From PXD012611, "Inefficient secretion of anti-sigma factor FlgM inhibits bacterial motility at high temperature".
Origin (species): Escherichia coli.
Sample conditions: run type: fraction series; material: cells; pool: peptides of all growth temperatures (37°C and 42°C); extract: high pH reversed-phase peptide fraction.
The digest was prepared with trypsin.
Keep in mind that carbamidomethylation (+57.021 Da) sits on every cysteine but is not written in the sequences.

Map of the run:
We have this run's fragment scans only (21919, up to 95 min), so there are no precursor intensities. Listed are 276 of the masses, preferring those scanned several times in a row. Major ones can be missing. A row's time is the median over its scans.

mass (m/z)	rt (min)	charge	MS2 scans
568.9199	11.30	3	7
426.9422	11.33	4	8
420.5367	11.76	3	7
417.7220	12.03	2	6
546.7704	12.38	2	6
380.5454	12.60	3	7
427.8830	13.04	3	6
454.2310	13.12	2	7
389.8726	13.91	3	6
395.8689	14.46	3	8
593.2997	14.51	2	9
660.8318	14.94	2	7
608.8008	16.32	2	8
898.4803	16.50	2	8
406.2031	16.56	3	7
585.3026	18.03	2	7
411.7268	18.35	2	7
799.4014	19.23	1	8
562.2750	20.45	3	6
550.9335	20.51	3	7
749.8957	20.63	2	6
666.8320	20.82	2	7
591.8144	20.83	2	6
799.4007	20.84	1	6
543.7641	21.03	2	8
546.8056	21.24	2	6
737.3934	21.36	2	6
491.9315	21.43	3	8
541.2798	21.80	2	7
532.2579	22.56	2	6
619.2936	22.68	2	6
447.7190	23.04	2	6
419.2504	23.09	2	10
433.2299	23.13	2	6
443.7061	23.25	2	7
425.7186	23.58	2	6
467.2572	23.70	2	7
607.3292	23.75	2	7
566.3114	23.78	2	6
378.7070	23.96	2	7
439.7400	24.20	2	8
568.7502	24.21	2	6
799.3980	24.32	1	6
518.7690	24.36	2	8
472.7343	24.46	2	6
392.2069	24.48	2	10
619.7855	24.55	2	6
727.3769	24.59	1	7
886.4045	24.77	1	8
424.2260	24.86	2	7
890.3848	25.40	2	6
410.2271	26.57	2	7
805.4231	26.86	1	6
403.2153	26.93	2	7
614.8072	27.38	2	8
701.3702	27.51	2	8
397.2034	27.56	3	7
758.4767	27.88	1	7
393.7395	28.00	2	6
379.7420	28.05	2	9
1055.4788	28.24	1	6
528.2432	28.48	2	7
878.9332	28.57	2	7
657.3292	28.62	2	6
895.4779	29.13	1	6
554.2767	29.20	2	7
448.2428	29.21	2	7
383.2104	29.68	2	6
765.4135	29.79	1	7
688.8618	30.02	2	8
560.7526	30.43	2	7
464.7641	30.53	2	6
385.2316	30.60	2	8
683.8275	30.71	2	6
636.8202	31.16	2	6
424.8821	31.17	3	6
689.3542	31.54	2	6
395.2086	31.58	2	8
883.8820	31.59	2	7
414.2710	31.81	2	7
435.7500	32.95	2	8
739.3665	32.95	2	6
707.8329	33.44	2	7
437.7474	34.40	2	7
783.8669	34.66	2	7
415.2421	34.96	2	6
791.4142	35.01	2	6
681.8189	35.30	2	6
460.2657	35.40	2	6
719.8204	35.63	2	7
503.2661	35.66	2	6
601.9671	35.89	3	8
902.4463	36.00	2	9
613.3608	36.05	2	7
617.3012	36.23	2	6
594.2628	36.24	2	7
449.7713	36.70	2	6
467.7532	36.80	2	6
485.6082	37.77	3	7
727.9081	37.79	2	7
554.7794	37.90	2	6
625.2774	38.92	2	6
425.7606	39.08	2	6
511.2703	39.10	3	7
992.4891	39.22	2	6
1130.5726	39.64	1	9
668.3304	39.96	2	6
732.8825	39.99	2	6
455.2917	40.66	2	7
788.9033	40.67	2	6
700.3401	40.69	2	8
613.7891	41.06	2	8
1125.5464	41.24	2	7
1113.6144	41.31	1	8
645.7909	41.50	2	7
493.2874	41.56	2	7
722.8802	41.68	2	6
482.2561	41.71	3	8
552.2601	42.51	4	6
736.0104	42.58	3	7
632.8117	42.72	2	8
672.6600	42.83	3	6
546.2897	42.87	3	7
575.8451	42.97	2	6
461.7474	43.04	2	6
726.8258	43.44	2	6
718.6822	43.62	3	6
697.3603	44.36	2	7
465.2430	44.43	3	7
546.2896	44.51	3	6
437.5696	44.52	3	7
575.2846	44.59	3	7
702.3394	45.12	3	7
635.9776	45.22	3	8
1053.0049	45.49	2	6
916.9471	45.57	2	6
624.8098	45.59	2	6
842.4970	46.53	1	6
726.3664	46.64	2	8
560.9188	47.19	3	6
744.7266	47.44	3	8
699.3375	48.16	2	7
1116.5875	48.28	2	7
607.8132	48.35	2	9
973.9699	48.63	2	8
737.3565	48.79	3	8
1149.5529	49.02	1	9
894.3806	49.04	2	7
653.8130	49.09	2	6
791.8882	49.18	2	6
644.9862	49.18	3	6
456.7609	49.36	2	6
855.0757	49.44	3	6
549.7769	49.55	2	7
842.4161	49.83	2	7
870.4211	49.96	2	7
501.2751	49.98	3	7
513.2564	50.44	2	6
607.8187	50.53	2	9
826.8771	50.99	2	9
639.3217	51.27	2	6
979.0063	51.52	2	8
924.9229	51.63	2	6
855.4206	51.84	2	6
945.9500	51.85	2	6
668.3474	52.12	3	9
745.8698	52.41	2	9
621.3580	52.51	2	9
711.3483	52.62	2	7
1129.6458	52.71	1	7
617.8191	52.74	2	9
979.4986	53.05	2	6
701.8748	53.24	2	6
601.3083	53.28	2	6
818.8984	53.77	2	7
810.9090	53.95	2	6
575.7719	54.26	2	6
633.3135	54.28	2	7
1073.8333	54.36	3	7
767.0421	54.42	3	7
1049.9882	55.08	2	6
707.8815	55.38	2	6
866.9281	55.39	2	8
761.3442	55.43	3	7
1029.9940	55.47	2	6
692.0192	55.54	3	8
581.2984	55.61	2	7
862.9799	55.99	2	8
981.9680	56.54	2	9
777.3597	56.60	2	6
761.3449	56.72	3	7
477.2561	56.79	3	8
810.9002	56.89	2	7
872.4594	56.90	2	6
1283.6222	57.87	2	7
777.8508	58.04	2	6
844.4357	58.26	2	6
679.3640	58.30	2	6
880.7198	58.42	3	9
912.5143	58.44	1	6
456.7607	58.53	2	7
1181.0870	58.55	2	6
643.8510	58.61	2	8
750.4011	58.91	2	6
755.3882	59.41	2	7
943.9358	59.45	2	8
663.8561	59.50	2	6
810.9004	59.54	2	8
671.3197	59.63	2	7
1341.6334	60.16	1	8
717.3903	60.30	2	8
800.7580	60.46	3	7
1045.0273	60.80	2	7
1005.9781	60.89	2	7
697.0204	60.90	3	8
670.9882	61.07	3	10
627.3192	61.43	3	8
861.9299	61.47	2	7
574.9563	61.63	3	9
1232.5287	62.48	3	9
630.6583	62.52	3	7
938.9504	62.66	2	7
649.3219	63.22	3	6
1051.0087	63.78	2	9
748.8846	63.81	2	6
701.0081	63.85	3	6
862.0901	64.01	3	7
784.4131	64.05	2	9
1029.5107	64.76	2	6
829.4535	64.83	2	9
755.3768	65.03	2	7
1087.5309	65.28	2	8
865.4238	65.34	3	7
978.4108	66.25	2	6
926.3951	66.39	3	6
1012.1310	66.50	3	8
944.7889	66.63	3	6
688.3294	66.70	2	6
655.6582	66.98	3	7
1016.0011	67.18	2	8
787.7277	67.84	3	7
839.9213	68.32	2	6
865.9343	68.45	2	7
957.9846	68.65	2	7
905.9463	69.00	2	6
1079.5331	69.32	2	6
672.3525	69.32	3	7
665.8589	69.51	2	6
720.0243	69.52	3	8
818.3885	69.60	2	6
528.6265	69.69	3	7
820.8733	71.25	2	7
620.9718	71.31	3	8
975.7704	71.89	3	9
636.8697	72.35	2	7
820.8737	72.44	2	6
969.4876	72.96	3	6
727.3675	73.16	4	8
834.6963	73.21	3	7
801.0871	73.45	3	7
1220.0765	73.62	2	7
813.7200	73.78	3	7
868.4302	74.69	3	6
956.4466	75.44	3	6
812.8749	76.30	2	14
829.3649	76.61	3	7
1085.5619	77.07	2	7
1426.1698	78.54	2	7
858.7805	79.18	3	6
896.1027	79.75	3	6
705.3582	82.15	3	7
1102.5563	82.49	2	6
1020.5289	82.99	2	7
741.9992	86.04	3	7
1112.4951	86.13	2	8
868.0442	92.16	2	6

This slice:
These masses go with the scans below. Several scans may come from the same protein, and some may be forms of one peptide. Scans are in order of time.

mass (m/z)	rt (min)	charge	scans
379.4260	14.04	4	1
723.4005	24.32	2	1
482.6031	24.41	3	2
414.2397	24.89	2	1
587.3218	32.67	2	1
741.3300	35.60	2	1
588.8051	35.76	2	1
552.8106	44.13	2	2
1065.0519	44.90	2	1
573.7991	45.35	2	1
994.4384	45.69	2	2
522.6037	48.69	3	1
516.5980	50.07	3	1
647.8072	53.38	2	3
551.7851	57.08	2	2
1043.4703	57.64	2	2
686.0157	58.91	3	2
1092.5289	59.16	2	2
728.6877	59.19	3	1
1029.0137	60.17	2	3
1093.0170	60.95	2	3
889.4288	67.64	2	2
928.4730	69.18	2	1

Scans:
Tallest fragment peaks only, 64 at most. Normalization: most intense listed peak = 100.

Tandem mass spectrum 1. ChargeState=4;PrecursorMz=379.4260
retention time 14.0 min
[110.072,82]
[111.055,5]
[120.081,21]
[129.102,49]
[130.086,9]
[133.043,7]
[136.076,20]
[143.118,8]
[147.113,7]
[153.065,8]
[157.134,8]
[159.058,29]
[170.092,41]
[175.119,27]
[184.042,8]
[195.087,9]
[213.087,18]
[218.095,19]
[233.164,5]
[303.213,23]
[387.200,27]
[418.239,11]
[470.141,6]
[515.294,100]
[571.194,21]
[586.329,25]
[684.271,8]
Assignments:
147.113	y1
303.213	y2
418.239	y3
515.294	y4
586.329	y5
129.102	y1-H2O
130.086	y1-NH3
218.095	a2
195.087	GH internal
213.087	PD internal
470.141	GHCD internal
110.072	imm H
133.043	imm C(cam)
Plausible peptides: {"NMTGHCDIAPDRK": "very likely, 90%"}
From: 1,6-anhydro-N-acetylmuramyl-L-alanine amidase AmpD (ampD, P13016)

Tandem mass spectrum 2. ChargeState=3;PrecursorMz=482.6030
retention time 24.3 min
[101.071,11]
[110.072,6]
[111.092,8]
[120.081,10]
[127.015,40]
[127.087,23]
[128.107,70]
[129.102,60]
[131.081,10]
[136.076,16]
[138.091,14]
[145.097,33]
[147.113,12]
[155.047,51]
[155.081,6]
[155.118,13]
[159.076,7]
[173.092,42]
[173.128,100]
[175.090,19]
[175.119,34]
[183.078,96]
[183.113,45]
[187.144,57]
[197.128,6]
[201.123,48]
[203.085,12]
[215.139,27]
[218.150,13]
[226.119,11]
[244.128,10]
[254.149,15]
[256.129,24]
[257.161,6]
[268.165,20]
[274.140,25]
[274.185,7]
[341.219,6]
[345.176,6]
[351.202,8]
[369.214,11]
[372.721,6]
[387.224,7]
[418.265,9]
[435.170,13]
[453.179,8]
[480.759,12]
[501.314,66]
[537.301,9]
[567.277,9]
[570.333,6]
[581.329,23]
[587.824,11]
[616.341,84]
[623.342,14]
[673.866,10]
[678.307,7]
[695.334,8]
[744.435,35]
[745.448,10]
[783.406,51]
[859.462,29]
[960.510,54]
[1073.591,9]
Assignments:
175.119	y1
274.185	y2
501.314	y5
616.341	y6
744.435	y7
372.721	y7^2
859.462	y8
960.510	y9
480.759	y9^2
1073.591	y10
537.301	y10^2
587.824	y11^2
623.342	y12^2
673.866	y13^2
201.123	b2
257.161	y2-NH3
183.113	b2-H2O
254.149	b3-H2O
173.128	a2
256.129	TAT-H2O internal
274.140	TAT internal
345.176	TDK internal
387.224	TATI internal
Plausible peptides: {"VTATITDKN(deam)GAVVR": "near certain, 99%"}
From: Basal-body rod modification protein FlgD (flgD, P75936)

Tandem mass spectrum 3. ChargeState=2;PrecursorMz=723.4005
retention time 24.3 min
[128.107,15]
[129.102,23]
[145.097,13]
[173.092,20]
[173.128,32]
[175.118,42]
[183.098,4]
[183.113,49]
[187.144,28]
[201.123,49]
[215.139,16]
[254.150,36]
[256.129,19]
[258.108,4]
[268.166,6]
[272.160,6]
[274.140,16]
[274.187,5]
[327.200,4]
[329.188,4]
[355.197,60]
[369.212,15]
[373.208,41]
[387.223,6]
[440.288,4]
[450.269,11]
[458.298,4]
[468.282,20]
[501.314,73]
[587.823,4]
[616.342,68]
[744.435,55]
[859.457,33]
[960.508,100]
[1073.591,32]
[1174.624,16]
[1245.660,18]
Same neutral mass as scan 2, in a different charge state and at about the same time. Shared peaks include scan 2's y2, y5, y6, y7, y8, y9, y10 and y11^2.
Assignments:
175.118	y1
274.187	y2
501.314	y5
616.342	y6
744.435	y7
859.457	y8
960.508	y9
1073.591	y10
587.823	y11^2
201.123	b2
272.160	b3
373.208	b4
183.113	b2-H2O
254.150	b3-H2O
355.197	b4-H2O
468.282	b5-H2O
173.128	a2
145.097	TA-CO internal
173.092	TA internal
187.144	TI-CO internal
215.139	TI internal
256.129	TAT-H2O internal
274.140	TAT internal
327.200	GAVV internal
387.223	TATI internal
Plausible peptides: {"VTATITDKN(deam)GAVVR": "near certain, 99%"}
From: Basal-body rod modification protein FlgD (flgD, P75936)

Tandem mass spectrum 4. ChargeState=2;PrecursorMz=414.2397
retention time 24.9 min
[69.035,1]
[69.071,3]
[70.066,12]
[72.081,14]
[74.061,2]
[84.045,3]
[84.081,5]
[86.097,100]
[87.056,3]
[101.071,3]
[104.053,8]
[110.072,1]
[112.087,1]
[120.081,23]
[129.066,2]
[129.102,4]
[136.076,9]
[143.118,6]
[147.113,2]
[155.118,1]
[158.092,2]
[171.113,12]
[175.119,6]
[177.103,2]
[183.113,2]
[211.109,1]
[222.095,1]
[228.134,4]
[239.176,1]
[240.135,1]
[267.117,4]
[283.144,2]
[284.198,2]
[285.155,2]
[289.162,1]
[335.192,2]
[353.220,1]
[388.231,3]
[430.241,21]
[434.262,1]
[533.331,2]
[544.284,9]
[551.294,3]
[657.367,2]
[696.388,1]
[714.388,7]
Assignments:
175.119	y1
430.241	y4
544.284	y5
657.367	y6
714.388	y7
171.113	b2
284.198	b3
158.092	y1-NH3
143.118	a2
228.134	LN internal
285.155	GLN internal
70.066	imm P
74.061	imm T
86.097	imm L/I
87.056	imm N
112.087	imm R-NH3
Plausible peptides: {"IGLNPTGR": "near certain, 99%"}
From: Serine endoprotease DegS (degS, P0AEE4)
Probable co-eluting peptide: MYVVSTK/2 at m/z 414.22, with y1 147.113, y3 335.192, y4 434.262, y5 533.331, y6 696.388

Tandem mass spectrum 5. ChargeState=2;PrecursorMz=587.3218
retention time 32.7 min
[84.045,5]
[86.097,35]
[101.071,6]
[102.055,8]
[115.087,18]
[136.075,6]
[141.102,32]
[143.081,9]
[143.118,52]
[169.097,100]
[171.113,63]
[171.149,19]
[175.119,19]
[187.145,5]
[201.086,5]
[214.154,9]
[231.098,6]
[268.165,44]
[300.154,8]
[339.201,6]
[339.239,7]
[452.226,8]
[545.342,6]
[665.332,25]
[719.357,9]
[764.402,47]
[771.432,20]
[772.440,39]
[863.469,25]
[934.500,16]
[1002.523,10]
Assignments:
175.119	y1
452.226	y3
665.332	y5
764.402	y6
863.469	y7
934.500	y8
143.081	b2
115.087	a2
268.165	PAV internal
339.201	APAV internal
136.075	imm Y
Plausible peptides: {"AAPAVVNVYNR": "near certain, 99%"}
From: Serine endoprotease DegS (degS, P0AEE4)

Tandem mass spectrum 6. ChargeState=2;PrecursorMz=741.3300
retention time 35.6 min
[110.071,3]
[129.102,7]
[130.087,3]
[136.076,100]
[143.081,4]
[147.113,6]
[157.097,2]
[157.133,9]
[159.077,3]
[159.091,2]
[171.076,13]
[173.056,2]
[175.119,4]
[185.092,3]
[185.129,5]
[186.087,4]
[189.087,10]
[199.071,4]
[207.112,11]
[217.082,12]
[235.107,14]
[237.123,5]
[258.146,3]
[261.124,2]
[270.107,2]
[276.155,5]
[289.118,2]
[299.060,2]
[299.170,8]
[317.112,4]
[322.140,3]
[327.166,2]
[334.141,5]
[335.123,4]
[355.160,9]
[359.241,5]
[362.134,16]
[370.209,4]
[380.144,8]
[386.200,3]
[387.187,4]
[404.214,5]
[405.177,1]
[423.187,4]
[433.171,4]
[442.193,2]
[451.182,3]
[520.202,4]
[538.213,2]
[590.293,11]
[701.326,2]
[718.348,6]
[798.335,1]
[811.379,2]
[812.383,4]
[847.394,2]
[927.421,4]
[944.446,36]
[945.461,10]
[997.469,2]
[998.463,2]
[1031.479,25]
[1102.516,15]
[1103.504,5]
Assignments: no assignments
Plausible peptides: none found

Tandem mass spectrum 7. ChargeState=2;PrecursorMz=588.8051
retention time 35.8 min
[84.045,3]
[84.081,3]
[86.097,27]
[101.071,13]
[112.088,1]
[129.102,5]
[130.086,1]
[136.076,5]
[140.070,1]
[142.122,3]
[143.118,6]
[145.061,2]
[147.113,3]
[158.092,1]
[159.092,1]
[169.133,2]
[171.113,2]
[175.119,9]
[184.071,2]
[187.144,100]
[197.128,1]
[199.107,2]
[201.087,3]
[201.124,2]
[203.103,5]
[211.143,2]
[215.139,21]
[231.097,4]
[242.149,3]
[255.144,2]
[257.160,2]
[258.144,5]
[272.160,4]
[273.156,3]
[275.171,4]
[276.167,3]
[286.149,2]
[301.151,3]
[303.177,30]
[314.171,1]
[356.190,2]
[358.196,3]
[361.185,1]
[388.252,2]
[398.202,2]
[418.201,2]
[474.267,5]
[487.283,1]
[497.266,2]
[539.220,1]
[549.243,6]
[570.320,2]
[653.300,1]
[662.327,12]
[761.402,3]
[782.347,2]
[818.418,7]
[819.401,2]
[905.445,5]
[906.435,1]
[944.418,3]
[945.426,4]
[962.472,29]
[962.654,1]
Assignments:
175.119	y1
303.177	y2
418.201	y3
549.243	y4
662.327	y5
761.402	y6
818.418	y7
905.445	y8
962.472	y9
215.139	b2
272.160	b3
158.092	y1-NH3
286.149	y2-NH3
197.128	b2-H2O
398.202	b5-H2O
497.266	b6-H2O
187.144	a2
143.118	LG-CO internal
145.061	GS internal
171.113	LG internal
258.144	LGS internal
301.151	GSGV internal
84.045	imm Q-NH3
86.097	imm L/I
101.071	imm Q
112.088	imm R-NH3
Plausible peptides: {"TLGSGVIMDQR": "near certain, 99%"}
From: Serine endoprotease DegS (degS, P0AEE4)

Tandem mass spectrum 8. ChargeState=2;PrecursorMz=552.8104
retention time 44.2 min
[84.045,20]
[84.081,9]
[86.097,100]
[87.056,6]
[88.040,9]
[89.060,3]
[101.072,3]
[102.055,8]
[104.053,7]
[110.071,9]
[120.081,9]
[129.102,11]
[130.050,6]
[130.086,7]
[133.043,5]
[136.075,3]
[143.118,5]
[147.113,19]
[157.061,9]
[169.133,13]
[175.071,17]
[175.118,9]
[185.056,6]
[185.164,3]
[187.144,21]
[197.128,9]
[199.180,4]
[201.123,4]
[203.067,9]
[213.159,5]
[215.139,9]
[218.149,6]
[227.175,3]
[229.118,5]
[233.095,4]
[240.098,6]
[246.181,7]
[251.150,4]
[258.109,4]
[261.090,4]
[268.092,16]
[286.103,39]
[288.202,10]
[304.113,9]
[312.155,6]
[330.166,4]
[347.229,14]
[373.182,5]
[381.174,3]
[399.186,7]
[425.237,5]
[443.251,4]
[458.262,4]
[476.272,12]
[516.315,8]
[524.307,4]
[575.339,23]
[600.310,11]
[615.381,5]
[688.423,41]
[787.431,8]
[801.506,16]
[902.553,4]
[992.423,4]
Assignments:
147.113	y1
246.181	y2
347.229	y3
476.272	y4
575.339	y5
688.423	y6
801.506	y7
902.553	y8
203.067	b2
304.113	b3
129.102	y1-H2O
130.086	y1-NH3
458.262	y4-H2O
185.056	b2-H2O
286.103	b3-H2O
399.186	b4-H2O
88.040	a1
175.071	a2
185.164	LV-CO internal
187.144	TL-CO internal
197.128	TL-H2O internal
199.180	LL-CO internal
201.123	TV internal
213.159	LV internal
215.139	TL internal
227.175	LL internal
229.118	VE internal
312.155	VET-H2O internal
330.166	VET internal
443.251	LVET internal
84.045	imm E-H2O
84.081	imm K-NH3
86.097	imm L/I
102.055	imm E
Plausible peptides: {"DSTLLVETVK": "near certain, 99%"}
From: Protein/nucleic acid deglycase 3 (yajL, Q46948)

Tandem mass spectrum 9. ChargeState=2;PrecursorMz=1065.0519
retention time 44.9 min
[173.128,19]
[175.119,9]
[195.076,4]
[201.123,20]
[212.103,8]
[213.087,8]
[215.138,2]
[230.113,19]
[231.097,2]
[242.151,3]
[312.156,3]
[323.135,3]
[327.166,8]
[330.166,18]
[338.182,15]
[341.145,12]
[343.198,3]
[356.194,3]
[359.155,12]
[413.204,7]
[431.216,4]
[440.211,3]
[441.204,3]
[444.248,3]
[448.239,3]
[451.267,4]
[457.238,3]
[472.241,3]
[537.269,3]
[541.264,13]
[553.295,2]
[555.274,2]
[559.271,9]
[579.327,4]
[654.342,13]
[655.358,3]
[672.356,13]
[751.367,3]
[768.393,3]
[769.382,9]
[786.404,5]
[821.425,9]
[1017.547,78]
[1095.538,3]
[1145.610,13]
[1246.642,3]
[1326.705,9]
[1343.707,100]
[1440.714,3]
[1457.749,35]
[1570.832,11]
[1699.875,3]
Assignments:
175.119	y1
338.182	y2
451.267	y3
579.327	y4
821.425	y6
1017.547	y8
1145.610	y9
1246.642	y10
1343.707	y11
1457.749	y12
1570.832	y13
201.123	b2
330.166	b3
431.216	b4
559.271	b5
672.356	b6
786.404	b7
1440.714	y12-NH3
312.156	b3-H2O
413.204	b4-H2O
541.264	b5-H2O
654.342	b6-H2O
768.393	b7-H2O
1095.538	b10-NH3
173.128	a2
212.103	NP internal
213.087	ET-H2O internal
230.113	TQ internal
231.097	ET internal
242.151	QL internal
327.166	PTQ internal
341.145	ETQ-H2O internal
343.198	TQL internal
356.194	QLN internal
359.155	ETQ internal
457.238	TQLN internal
472.241	ETQL internal
Plausible peptides: {"TVETQLNPTQPVNQQIYR": "near certain, 99%"}
From: Uncharacterized HTH-type transcriptional regulator YdfH (ydfH, P0ACM3)

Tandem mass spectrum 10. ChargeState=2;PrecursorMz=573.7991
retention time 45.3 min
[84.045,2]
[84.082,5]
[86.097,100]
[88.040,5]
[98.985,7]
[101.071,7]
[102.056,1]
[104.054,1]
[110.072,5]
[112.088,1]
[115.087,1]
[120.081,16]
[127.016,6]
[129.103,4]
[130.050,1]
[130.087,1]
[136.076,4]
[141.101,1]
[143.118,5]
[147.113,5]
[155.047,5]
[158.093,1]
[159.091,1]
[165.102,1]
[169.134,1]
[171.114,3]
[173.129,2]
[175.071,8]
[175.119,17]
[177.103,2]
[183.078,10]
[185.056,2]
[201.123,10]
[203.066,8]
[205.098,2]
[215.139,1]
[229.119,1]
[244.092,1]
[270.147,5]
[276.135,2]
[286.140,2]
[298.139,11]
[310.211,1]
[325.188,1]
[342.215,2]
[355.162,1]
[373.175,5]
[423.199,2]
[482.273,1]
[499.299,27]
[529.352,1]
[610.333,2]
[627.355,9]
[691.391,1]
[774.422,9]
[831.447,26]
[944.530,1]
Assignments:
175.119	y1
499.299	y4
627.355	y5
774.422	y6
831.447	y7
944.530	y8
203.066	b2
373.175	b4
158.093	y1-NH3
482.273	y4-NH3
610.333	y5-NH3
185.056	b2-H2O
298.139	b3-H2O
355.162	b4-H2O
88.040	a1
175.071	a2
143.118	LG-CO internal
171.114	LG internal
173.129	SL-CO internal
177.103	GF-CO internal
201.123	SL internal
205.098	GF internal
276.135	FQ internal
325.188	PNL internal
84.045	imm Q-NH3
86.097	imm L/I
101.071	imm Q
112.088	imm R-NH3
120.081	imm F
Plausible peptides: {"DSLGFQPNLR": "near certain, 99%"}
From: Uncharacterized protein YqcA (yqcA, P65368)

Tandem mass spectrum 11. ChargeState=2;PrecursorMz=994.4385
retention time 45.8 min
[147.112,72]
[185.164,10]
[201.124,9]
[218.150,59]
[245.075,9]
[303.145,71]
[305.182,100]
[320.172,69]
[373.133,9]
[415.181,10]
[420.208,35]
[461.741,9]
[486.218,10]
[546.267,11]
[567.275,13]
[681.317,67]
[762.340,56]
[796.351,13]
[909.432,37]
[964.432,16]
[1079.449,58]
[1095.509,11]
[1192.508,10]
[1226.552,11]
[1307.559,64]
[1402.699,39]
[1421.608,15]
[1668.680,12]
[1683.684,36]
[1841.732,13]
Assignments:
147.112	y1
218.150	y2
305.182	y3
420.208	y4
567.275	y5
681.317	y6
796.351	y7
909.432	y8
1095.509	y10
1226.552	y11
1668.680	y15
320.172	b2
546.267	b4
762.340	b6
964.432	b8
1079.449	b9
1192.508	b10
1307.559	b11
1421.608	b12
1683.684	b14
1841.732	b16
201.124	y2-NH3
303.145	b2-NH3
415.181	ADLD internal
Plausible peptides: {"YRPETDMADLDNFDSAK": "near certain, 99%"}
From: Lysine--tRNA ligase (lysS, P0A8N3)

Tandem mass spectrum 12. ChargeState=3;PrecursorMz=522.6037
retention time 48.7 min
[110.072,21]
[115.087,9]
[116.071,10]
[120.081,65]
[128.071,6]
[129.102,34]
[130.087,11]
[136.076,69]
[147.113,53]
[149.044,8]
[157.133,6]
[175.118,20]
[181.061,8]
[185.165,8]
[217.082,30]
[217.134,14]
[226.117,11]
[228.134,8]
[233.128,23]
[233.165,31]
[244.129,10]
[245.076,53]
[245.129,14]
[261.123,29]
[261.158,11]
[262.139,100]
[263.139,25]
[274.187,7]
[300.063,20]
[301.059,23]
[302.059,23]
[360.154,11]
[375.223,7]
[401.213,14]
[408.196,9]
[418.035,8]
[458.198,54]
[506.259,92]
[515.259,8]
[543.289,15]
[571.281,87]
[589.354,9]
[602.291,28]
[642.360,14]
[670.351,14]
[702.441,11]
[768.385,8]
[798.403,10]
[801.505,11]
Assignments:
147.113	y1
262.139	y2
506.259	y4
768.385	y6
458.198	b4
571.281	b5
670.351	b6
798.403	b7
129.102	y1-H2O
130.087	y1-NH3
244.129	y2-H2O
543.289	a5
217.134	PF-CO internal
228.134	VQ internal
245.129	PF internal
263.139	YV internal
360.154	PFD internal
120.081	imm F
136.076	imm Y
Plausible peptides: {"RDGEIVQYVPFDK": "near certain, 99%"}
From: 1,6-anhydro-N-acetylmuramyl-L-alanine amidase AmpD (ampD, P13016)

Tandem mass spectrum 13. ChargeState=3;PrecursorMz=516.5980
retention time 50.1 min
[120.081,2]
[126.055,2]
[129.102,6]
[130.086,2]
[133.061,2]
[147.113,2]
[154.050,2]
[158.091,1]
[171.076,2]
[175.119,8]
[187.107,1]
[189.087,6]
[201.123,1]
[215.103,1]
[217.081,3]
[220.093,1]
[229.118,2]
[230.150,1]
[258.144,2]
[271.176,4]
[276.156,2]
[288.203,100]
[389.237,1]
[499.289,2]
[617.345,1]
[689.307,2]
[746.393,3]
Assignments:
147.113	y1
276.156	y2
389.237	y3
617.345	y5
746.393	y6
217.081	b2
689.307	b6
129.102	y1-H2O
130.086	y1-NH3
258.144	y2-H2O
215.103	b4-NH3^2
189.087	a2
Plausible peptides: {"SETKNELEDLLEK": "near certain, 99%"}
From: Protein SseB (sseB, P0AFZ1)

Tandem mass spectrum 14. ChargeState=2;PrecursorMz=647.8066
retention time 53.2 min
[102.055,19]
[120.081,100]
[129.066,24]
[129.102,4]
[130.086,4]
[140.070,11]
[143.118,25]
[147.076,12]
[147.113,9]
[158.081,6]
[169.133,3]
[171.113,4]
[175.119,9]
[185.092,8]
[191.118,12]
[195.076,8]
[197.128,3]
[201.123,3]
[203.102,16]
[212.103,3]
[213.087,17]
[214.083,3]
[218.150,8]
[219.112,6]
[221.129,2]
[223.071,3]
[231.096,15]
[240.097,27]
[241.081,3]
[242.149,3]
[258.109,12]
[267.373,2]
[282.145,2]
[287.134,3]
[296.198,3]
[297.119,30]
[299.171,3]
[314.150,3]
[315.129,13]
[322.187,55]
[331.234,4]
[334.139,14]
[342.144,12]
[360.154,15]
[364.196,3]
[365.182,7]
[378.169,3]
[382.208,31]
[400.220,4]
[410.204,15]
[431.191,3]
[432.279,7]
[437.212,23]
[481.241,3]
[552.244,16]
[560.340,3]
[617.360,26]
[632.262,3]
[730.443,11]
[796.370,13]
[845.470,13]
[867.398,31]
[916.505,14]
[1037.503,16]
Assignments:
175.119	y1
322.187	y2
437.212	y3
552.244	y4
867.398	y7
1037.503	y9
258.109	b2
315.129	b3
632.262	y5-NH3
240.097	b2-H2O
241.081	b2-NH3
297.119	b3-H2O
410.204	b4-H2O
481.241	b5-H2O
102.055	a1
287.134	a3
143.118	GI-CO internal
171.113	GI internal
185.092	PN(deam)-CO internal
191.118	AF-CO internal
213.087	PN(deam) internal
219.112	AF internal
242.149	GIA internal
299.171	QGI internal
360.154	FPN(deam) internal
431.191	AFPN(deam) internal
120.081	imm F
Plausible peptides: {"EQGIAFPN(deam)DFR": "near certain, 99%"}
From: Lysine--tRNA ligase (lysS, P0A8N3)

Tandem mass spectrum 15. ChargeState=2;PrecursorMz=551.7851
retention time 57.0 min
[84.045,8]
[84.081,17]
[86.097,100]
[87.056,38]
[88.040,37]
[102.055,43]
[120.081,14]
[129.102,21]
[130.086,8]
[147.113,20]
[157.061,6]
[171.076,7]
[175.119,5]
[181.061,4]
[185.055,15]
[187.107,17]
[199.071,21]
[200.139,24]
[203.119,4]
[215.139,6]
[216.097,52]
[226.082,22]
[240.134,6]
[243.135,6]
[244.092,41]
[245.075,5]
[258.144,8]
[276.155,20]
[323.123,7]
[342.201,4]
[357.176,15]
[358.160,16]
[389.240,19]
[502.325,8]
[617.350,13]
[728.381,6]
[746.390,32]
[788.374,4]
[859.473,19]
Compared with scan 13, this peptide measures about 445.22 Da lighter. The peaks in common include that scan's y1, y2, y3, y5 and y6. Moved by the same mass: scan 13's b6 to 244.092 (b2 here).
Assignments:
147.113	y1
276.155	y2
389.240	y3
502.325	y4
617.350	y5
746.390	y6
859.473	y7
244.092	b2
357.176	b3
129.102	y1-H2O
130.086	y1-NH3
258.144	y2-H2O
728.381	y6-H2O
226.082	b2-H2O
87.056	a1
216.097	a2
215.139	EL-CO internal
243.135	EL internal
245.075	ED internal
342.201	DLL internal
358.160	LED internal
84.045	imm E-H2O
84.081	imm K-NH3
86.097	imm L/I
88.040	imm D
102.055	imm E
Plausible peptides: {"NELEDLLEK": "near certain, 99%"}
From: Protein SseB (sseB, P0AFZ1)

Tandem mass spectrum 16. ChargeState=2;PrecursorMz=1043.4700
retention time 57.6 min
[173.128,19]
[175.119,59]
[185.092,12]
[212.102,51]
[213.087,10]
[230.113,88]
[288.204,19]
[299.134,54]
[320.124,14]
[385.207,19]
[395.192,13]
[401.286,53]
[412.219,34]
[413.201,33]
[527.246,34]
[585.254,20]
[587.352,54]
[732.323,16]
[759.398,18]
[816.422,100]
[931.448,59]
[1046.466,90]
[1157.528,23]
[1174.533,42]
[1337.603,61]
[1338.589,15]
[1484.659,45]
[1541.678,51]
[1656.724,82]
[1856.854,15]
Assignments: no assignments
Plausible peptides: none found

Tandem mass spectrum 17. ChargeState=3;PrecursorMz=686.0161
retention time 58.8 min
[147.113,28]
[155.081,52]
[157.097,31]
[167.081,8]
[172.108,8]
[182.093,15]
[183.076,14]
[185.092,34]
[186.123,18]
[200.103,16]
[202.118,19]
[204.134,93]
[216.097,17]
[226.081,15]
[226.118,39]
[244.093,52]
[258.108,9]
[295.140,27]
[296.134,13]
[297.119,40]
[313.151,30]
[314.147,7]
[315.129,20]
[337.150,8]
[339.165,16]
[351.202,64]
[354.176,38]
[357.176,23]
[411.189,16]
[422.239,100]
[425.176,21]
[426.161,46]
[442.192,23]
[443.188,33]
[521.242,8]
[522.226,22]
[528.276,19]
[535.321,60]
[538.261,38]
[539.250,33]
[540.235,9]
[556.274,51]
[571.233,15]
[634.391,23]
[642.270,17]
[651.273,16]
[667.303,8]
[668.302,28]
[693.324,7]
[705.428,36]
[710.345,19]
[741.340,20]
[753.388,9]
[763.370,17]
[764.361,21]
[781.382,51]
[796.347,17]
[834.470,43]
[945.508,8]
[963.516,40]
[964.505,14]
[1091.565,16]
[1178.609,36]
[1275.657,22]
Assignments:
147.113	y1
204.134	y2
351.202	y3
422.239	y4
535.321	y5
634.391	y6
705.428	y7
834.470	y8
963.516	y9
1091.565	y10
1178.609	y11
1275.657	y12
200.103	b2
314.147	b3
443.188	b4
556.274	b5
710.345	b7
781.382	b8
186.123	y2-H2O
945.508	y9-H2O
182.093	b2-H2O
183.076	b2-NH3
296.134	b3-H2O
297.119	b3-NH3
425.176	b4-H2O
426.161	b4-NH3
538.261	b5-H2O
539.250	b5-NH3
693.324	b7-NH3
763.370	b8-H2O
764.361	b8-NH3
172.108	a2
528.276	a5
753.388	a8
155.081	PG internal
157.097	PS-CO internal
167.081	PS-H2O internal
185.092	PS internal
216.097	SQ internal
226.081	NE-H2O internal
226.118	PGA internal
244.093	NE internal
258.108	QE internal
295.140	PSQ-H2O internal
313.151	PSQ internal
315.129	ANE internal
339.165	NEL-H2O internal
357.176	NEL internal
442.192	PSQE internal
571.233	PSQEE internal
642.270	PSQEEA internal
Plausible peptides: {"QANELPGAPSQEEAVIAFGK": "near certain, 99%"}
From: DNA-binding dual transcriptional regulator OmpR (ompR, P0AA18)

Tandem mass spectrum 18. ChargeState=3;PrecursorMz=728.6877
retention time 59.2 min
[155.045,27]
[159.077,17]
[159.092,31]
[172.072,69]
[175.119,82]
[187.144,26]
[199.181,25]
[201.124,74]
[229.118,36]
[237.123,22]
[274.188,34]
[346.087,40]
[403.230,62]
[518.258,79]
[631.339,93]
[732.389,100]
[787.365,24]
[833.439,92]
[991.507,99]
Assignments:
175.119	y1
274.188	y2
403.230	y3
518.258	y4
631.339	y5
732.389	y6
833.439	y7
991.507	y9
172.072	b2
155.045	b2-NH3
159.077	GT internal
201.124	LD-CO internal
229.118	LD internal
Plausible peptides: {"GNSGNTLDLGTYGTTTLDEVR": "very likely, 90%"}
From: Basal-body rod modification protein FlgD (flgD, P75936)

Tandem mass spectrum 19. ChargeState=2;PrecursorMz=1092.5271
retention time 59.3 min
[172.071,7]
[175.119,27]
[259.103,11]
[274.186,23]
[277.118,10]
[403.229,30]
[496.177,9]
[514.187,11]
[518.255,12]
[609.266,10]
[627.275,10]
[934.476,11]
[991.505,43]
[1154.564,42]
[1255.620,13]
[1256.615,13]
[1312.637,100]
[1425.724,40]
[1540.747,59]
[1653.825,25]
Same neutral mass as scan 18, in a different charge state and at about the same time. The peaks in common include scan 18's b2, y1, y2, y3, y4 and y9.
Assignments:
175.119	y1
274.186	y2
403.229	y3
518.255	y4
934.476	y8
991.505	y9
1154.564	y10
1255.620	y11
1312.637	y12
1425.724	y13
1540.747	y14
1653.825	y15
172.071	b2
259.103	b3
514.187	b6-NH3
627.275	b7-NH3
1256.615	y11+i
Plausible peptides: {"GNSGNTLDLGTYGTTTLDEVR": "near certain, 99%"}
From: Basal-body rod modification protein FlgD (flgD, P75936)

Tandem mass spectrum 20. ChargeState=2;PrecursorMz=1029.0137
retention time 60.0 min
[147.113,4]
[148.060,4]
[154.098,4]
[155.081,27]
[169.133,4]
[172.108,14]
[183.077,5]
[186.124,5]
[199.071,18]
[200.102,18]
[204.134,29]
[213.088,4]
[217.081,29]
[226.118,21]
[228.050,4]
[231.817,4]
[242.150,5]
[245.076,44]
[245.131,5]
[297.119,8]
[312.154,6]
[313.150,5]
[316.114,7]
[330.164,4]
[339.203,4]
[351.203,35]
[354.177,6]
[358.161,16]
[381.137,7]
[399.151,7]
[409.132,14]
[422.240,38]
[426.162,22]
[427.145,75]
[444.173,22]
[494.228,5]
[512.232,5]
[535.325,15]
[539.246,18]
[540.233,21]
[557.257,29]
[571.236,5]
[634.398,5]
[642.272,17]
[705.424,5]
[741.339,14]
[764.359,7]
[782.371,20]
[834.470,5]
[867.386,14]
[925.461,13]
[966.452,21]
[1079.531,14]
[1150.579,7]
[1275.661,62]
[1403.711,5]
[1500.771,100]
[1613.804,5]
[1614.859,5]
Relative to scan 17, this peptide measures about 0.99 Da heavier. Recurring here: that scan's y2, y3, y4, y5, y6, y7, y8 and y12. Shifted by that mass: scan 17's b4 to 444.173, b5 to 557.257, b8 to 782.371.
Assignments:
147.113	y1
204.134	y2
351.203	y3
422.240	y4
535.325	y5
634.398	y6
705.424	y7
834.470	y8
1275.661	y12
1403.711	y14
1500.771	y15
200.102	b2
444.173	b4
557.257	b5
782.371	b8
966.452	b10
186.124	y2-H2O
183.077	b2-NH3
297.119	b3-H2O
426.162	b4-H2O
427.145	b4-NH3
539.246	b5-H2O
540.233	b5-NH3
764.359	b8-H2O
172.108	a2
155.081	PG internal
217.081	N(deam)E-CO internal
226.118	PGA internal
245.076	N(deam)E internal
313.150	PSQ internal
316.114	AN(deam)E internal
339.203	LPGA internal
358.161	N(deam)EL internal
571.236	PSQEE internal
642.272	PSQEEA internal
Plausible peptides: {"QAN(deam)ELPGAPSQEEAVIAFGK": "very likely, 95%"}
From: DNA-binding dual transcriptional regulator OmpR (ompR, P0AA18)

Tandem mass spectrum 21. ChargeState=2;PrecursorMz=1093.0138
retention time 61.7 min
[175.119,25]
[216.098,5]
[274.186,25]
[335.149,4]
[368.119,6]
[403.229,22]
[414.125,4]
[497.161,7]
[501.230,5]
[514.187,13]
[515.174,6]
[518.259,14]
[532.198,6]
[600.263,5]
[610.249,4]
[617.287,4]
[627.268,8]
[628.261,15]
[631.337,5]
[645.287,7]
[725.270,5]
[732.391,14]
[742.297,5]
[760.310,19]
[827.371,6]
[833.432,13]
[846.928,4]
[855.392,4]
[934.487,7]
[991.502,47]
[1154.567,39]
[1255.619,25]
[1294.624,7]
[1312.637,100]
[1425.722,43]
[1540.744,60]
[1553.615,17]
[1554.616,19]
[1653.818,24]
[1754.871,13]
Compared with scan 18, the neutral mass is about 0.97 Da heavier. Shared peaks include scan 18's y1, y2, y3, y4, y5, y6, y7 and y9.
Assignments:
175.119	y1
274.186	y2
403.229	y3
518.259	y4
631.337	y5
732.391	y6
833.432	y7
934.487	y8
991.502	y9
1154.567	y10
1255.619	y11
1312.637	y12
1425.722	y13
1540.744	y14
1653.818	y15
1754.871	y16
532.198	b6
645.287	b7
760.310	b8
501.230	y4-NH3
1294.624	y12-H2O
414.125	b5-NH3
514.187	b6-H2O
515.174	b6-NH3
627.268	b7-H2O
628.261	b7-NH3
742.297	b8-H2O
855.392	b9-H2O
617.287	a7
216.098	NT internal
Plausible peptides: {"GN(deam)SGNTLDLGTYGTTTLDEVR": "very likely, 90%", "GNSGN(deam)TLDLGTYGTTTLDEVR": "long shot, 5%"}
Positional isomers that this scan does not fully resolve.
From: Basal-body rod modification protein FlgD (flgD, P75936)

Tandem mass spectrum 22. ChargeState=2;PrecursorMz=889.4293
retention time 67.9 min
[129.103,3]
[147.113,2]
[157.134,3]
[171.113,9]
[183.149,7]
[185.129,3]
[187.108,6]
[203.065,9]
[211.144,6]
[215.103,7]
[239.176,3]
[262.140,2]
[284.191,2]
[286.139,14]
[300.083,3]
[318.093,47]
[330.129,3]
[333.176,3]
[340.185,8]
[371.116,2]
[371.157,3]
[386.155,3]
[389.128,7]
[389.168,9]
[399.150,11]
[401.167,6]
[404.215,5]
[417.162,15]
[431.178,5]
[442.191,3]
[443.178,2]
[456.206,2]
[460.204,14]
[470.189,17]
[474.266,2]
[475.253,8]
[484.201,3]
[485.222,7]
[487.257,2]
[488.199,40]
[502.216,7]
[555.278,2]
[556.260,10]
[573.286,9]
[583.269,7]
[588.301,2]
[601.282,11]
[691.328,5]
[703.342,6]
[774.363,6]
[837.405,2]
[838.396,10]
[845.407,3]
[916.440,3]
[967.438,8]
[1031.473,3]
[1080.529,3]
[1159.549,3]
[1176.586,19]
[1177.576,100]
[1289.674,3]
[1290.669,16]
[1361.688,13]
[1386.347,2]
Assignments: no assignments
Plausible peptides: no confident match

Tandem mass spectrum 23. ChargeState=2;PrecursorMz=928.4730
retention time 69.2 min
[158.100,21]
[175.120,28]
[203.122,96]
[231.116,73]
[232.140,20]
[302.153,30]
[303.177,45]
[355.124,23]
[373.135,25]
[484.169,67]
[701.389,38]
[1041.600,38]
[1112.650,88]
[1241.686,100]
Assignments:
175.120	y1
232.140	y2
303.177	y3
701.389	y7
1041.600	y10
1112.650	y11
1241.686	y12
373.135	b3
355.124	b3-H2O
484.169	b4-H2O
Plausible peptides: {"ENEELEALNIEVAVAGR": "near certain, 99%"}
From: Lysine--tRNA ligase (lysS, P0A8N3)

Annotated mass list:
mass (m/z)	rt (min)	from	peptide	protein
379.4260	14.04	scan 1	NMTGHCDIAPDRK	ampD
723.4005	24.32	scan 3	VTATITDKN(deam)GAVVR	flgD
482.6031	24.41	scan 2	VTATITDKN(deam)GAVVR	flgD
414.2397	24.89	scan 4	IGLNPTGR	degS
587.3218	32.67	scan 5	AAPAVVNVYNR	degS
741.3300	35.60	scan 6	not assigned	-
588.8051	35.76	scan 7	TLGSGVIMDQR	degS
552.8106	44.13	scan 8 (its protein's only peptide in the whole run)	DSTLLVETVK	yajL (rests on one peptide)
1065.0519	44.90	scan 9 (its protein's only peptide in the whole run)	TVETQLNPTQPVNQQIYR	ydfH (rests on one peptide)
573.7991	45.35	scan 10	DSLGFQPNLR	yqcA
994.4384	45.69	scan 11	YRPETDMADLDNFDSAK	lysS
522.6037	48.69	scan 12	RDGEIVQYVPFDK	ampD
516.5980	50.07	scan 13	SETKNELEDLLEK	sseB
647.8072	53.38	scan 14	EQGIAFPN(deam)DFR	lysS
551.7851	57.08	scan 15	NELEDLLEK	sseB
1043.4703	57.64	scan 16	not assigned	-
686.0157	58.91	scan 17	QANELPGAPSQEEAVIAFGK	ompR
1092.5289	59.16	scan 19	GNSGNTLDLGTYGTTTLDEVR	flgD
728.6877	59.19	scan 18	GNSGNTLDLGTYGTTTLDEVR	flgD
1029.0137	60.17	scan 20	QAN(deam)ELPGAPSQEEAVIAFGK	ompR
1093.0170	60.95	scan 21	GN(deam)SGNTLDLGTYGTTTLDEVR (site uncertain)	flgD
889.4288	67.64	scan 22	not assigned	-
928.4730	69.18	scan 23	ENEELEALNIEVAVAGR	lysS

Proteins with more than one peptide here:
- Scans 1 and 12: 2 peptides of 1,6-anhydro-N-acetylmuramyl-L-alanine amidase AmpD (ampD, P13016). These scans cover residues 80-92 and 150-162 of its 183 residues.
- Scans 2, 3, 18, 19 and 21: 2 peptides of Basal-body rod modification protein FlgD (flgD, P75936). These scans cover residues 135-148 and 208-228 of its 231 residues.
- Scans 4, 5 and 7: 3 peptides of Serine endoprotease DegS (degS, P0AEE4). These scans cover residues 54-64, 78-88 and 179-186 of its 355 residues.
- Scans 11, 14 and 23: 3 peptides of Lysine--tRNA ligase (lysS, P0A8N3). These scans cover residues 31-41, 57-73 and 336-352 of its 505 residues.
- Scans 13 and 15: 2 peptides of Protein SseB (sseB, P0AFZ1). These scans cover residues 2-14 of its 258 residues.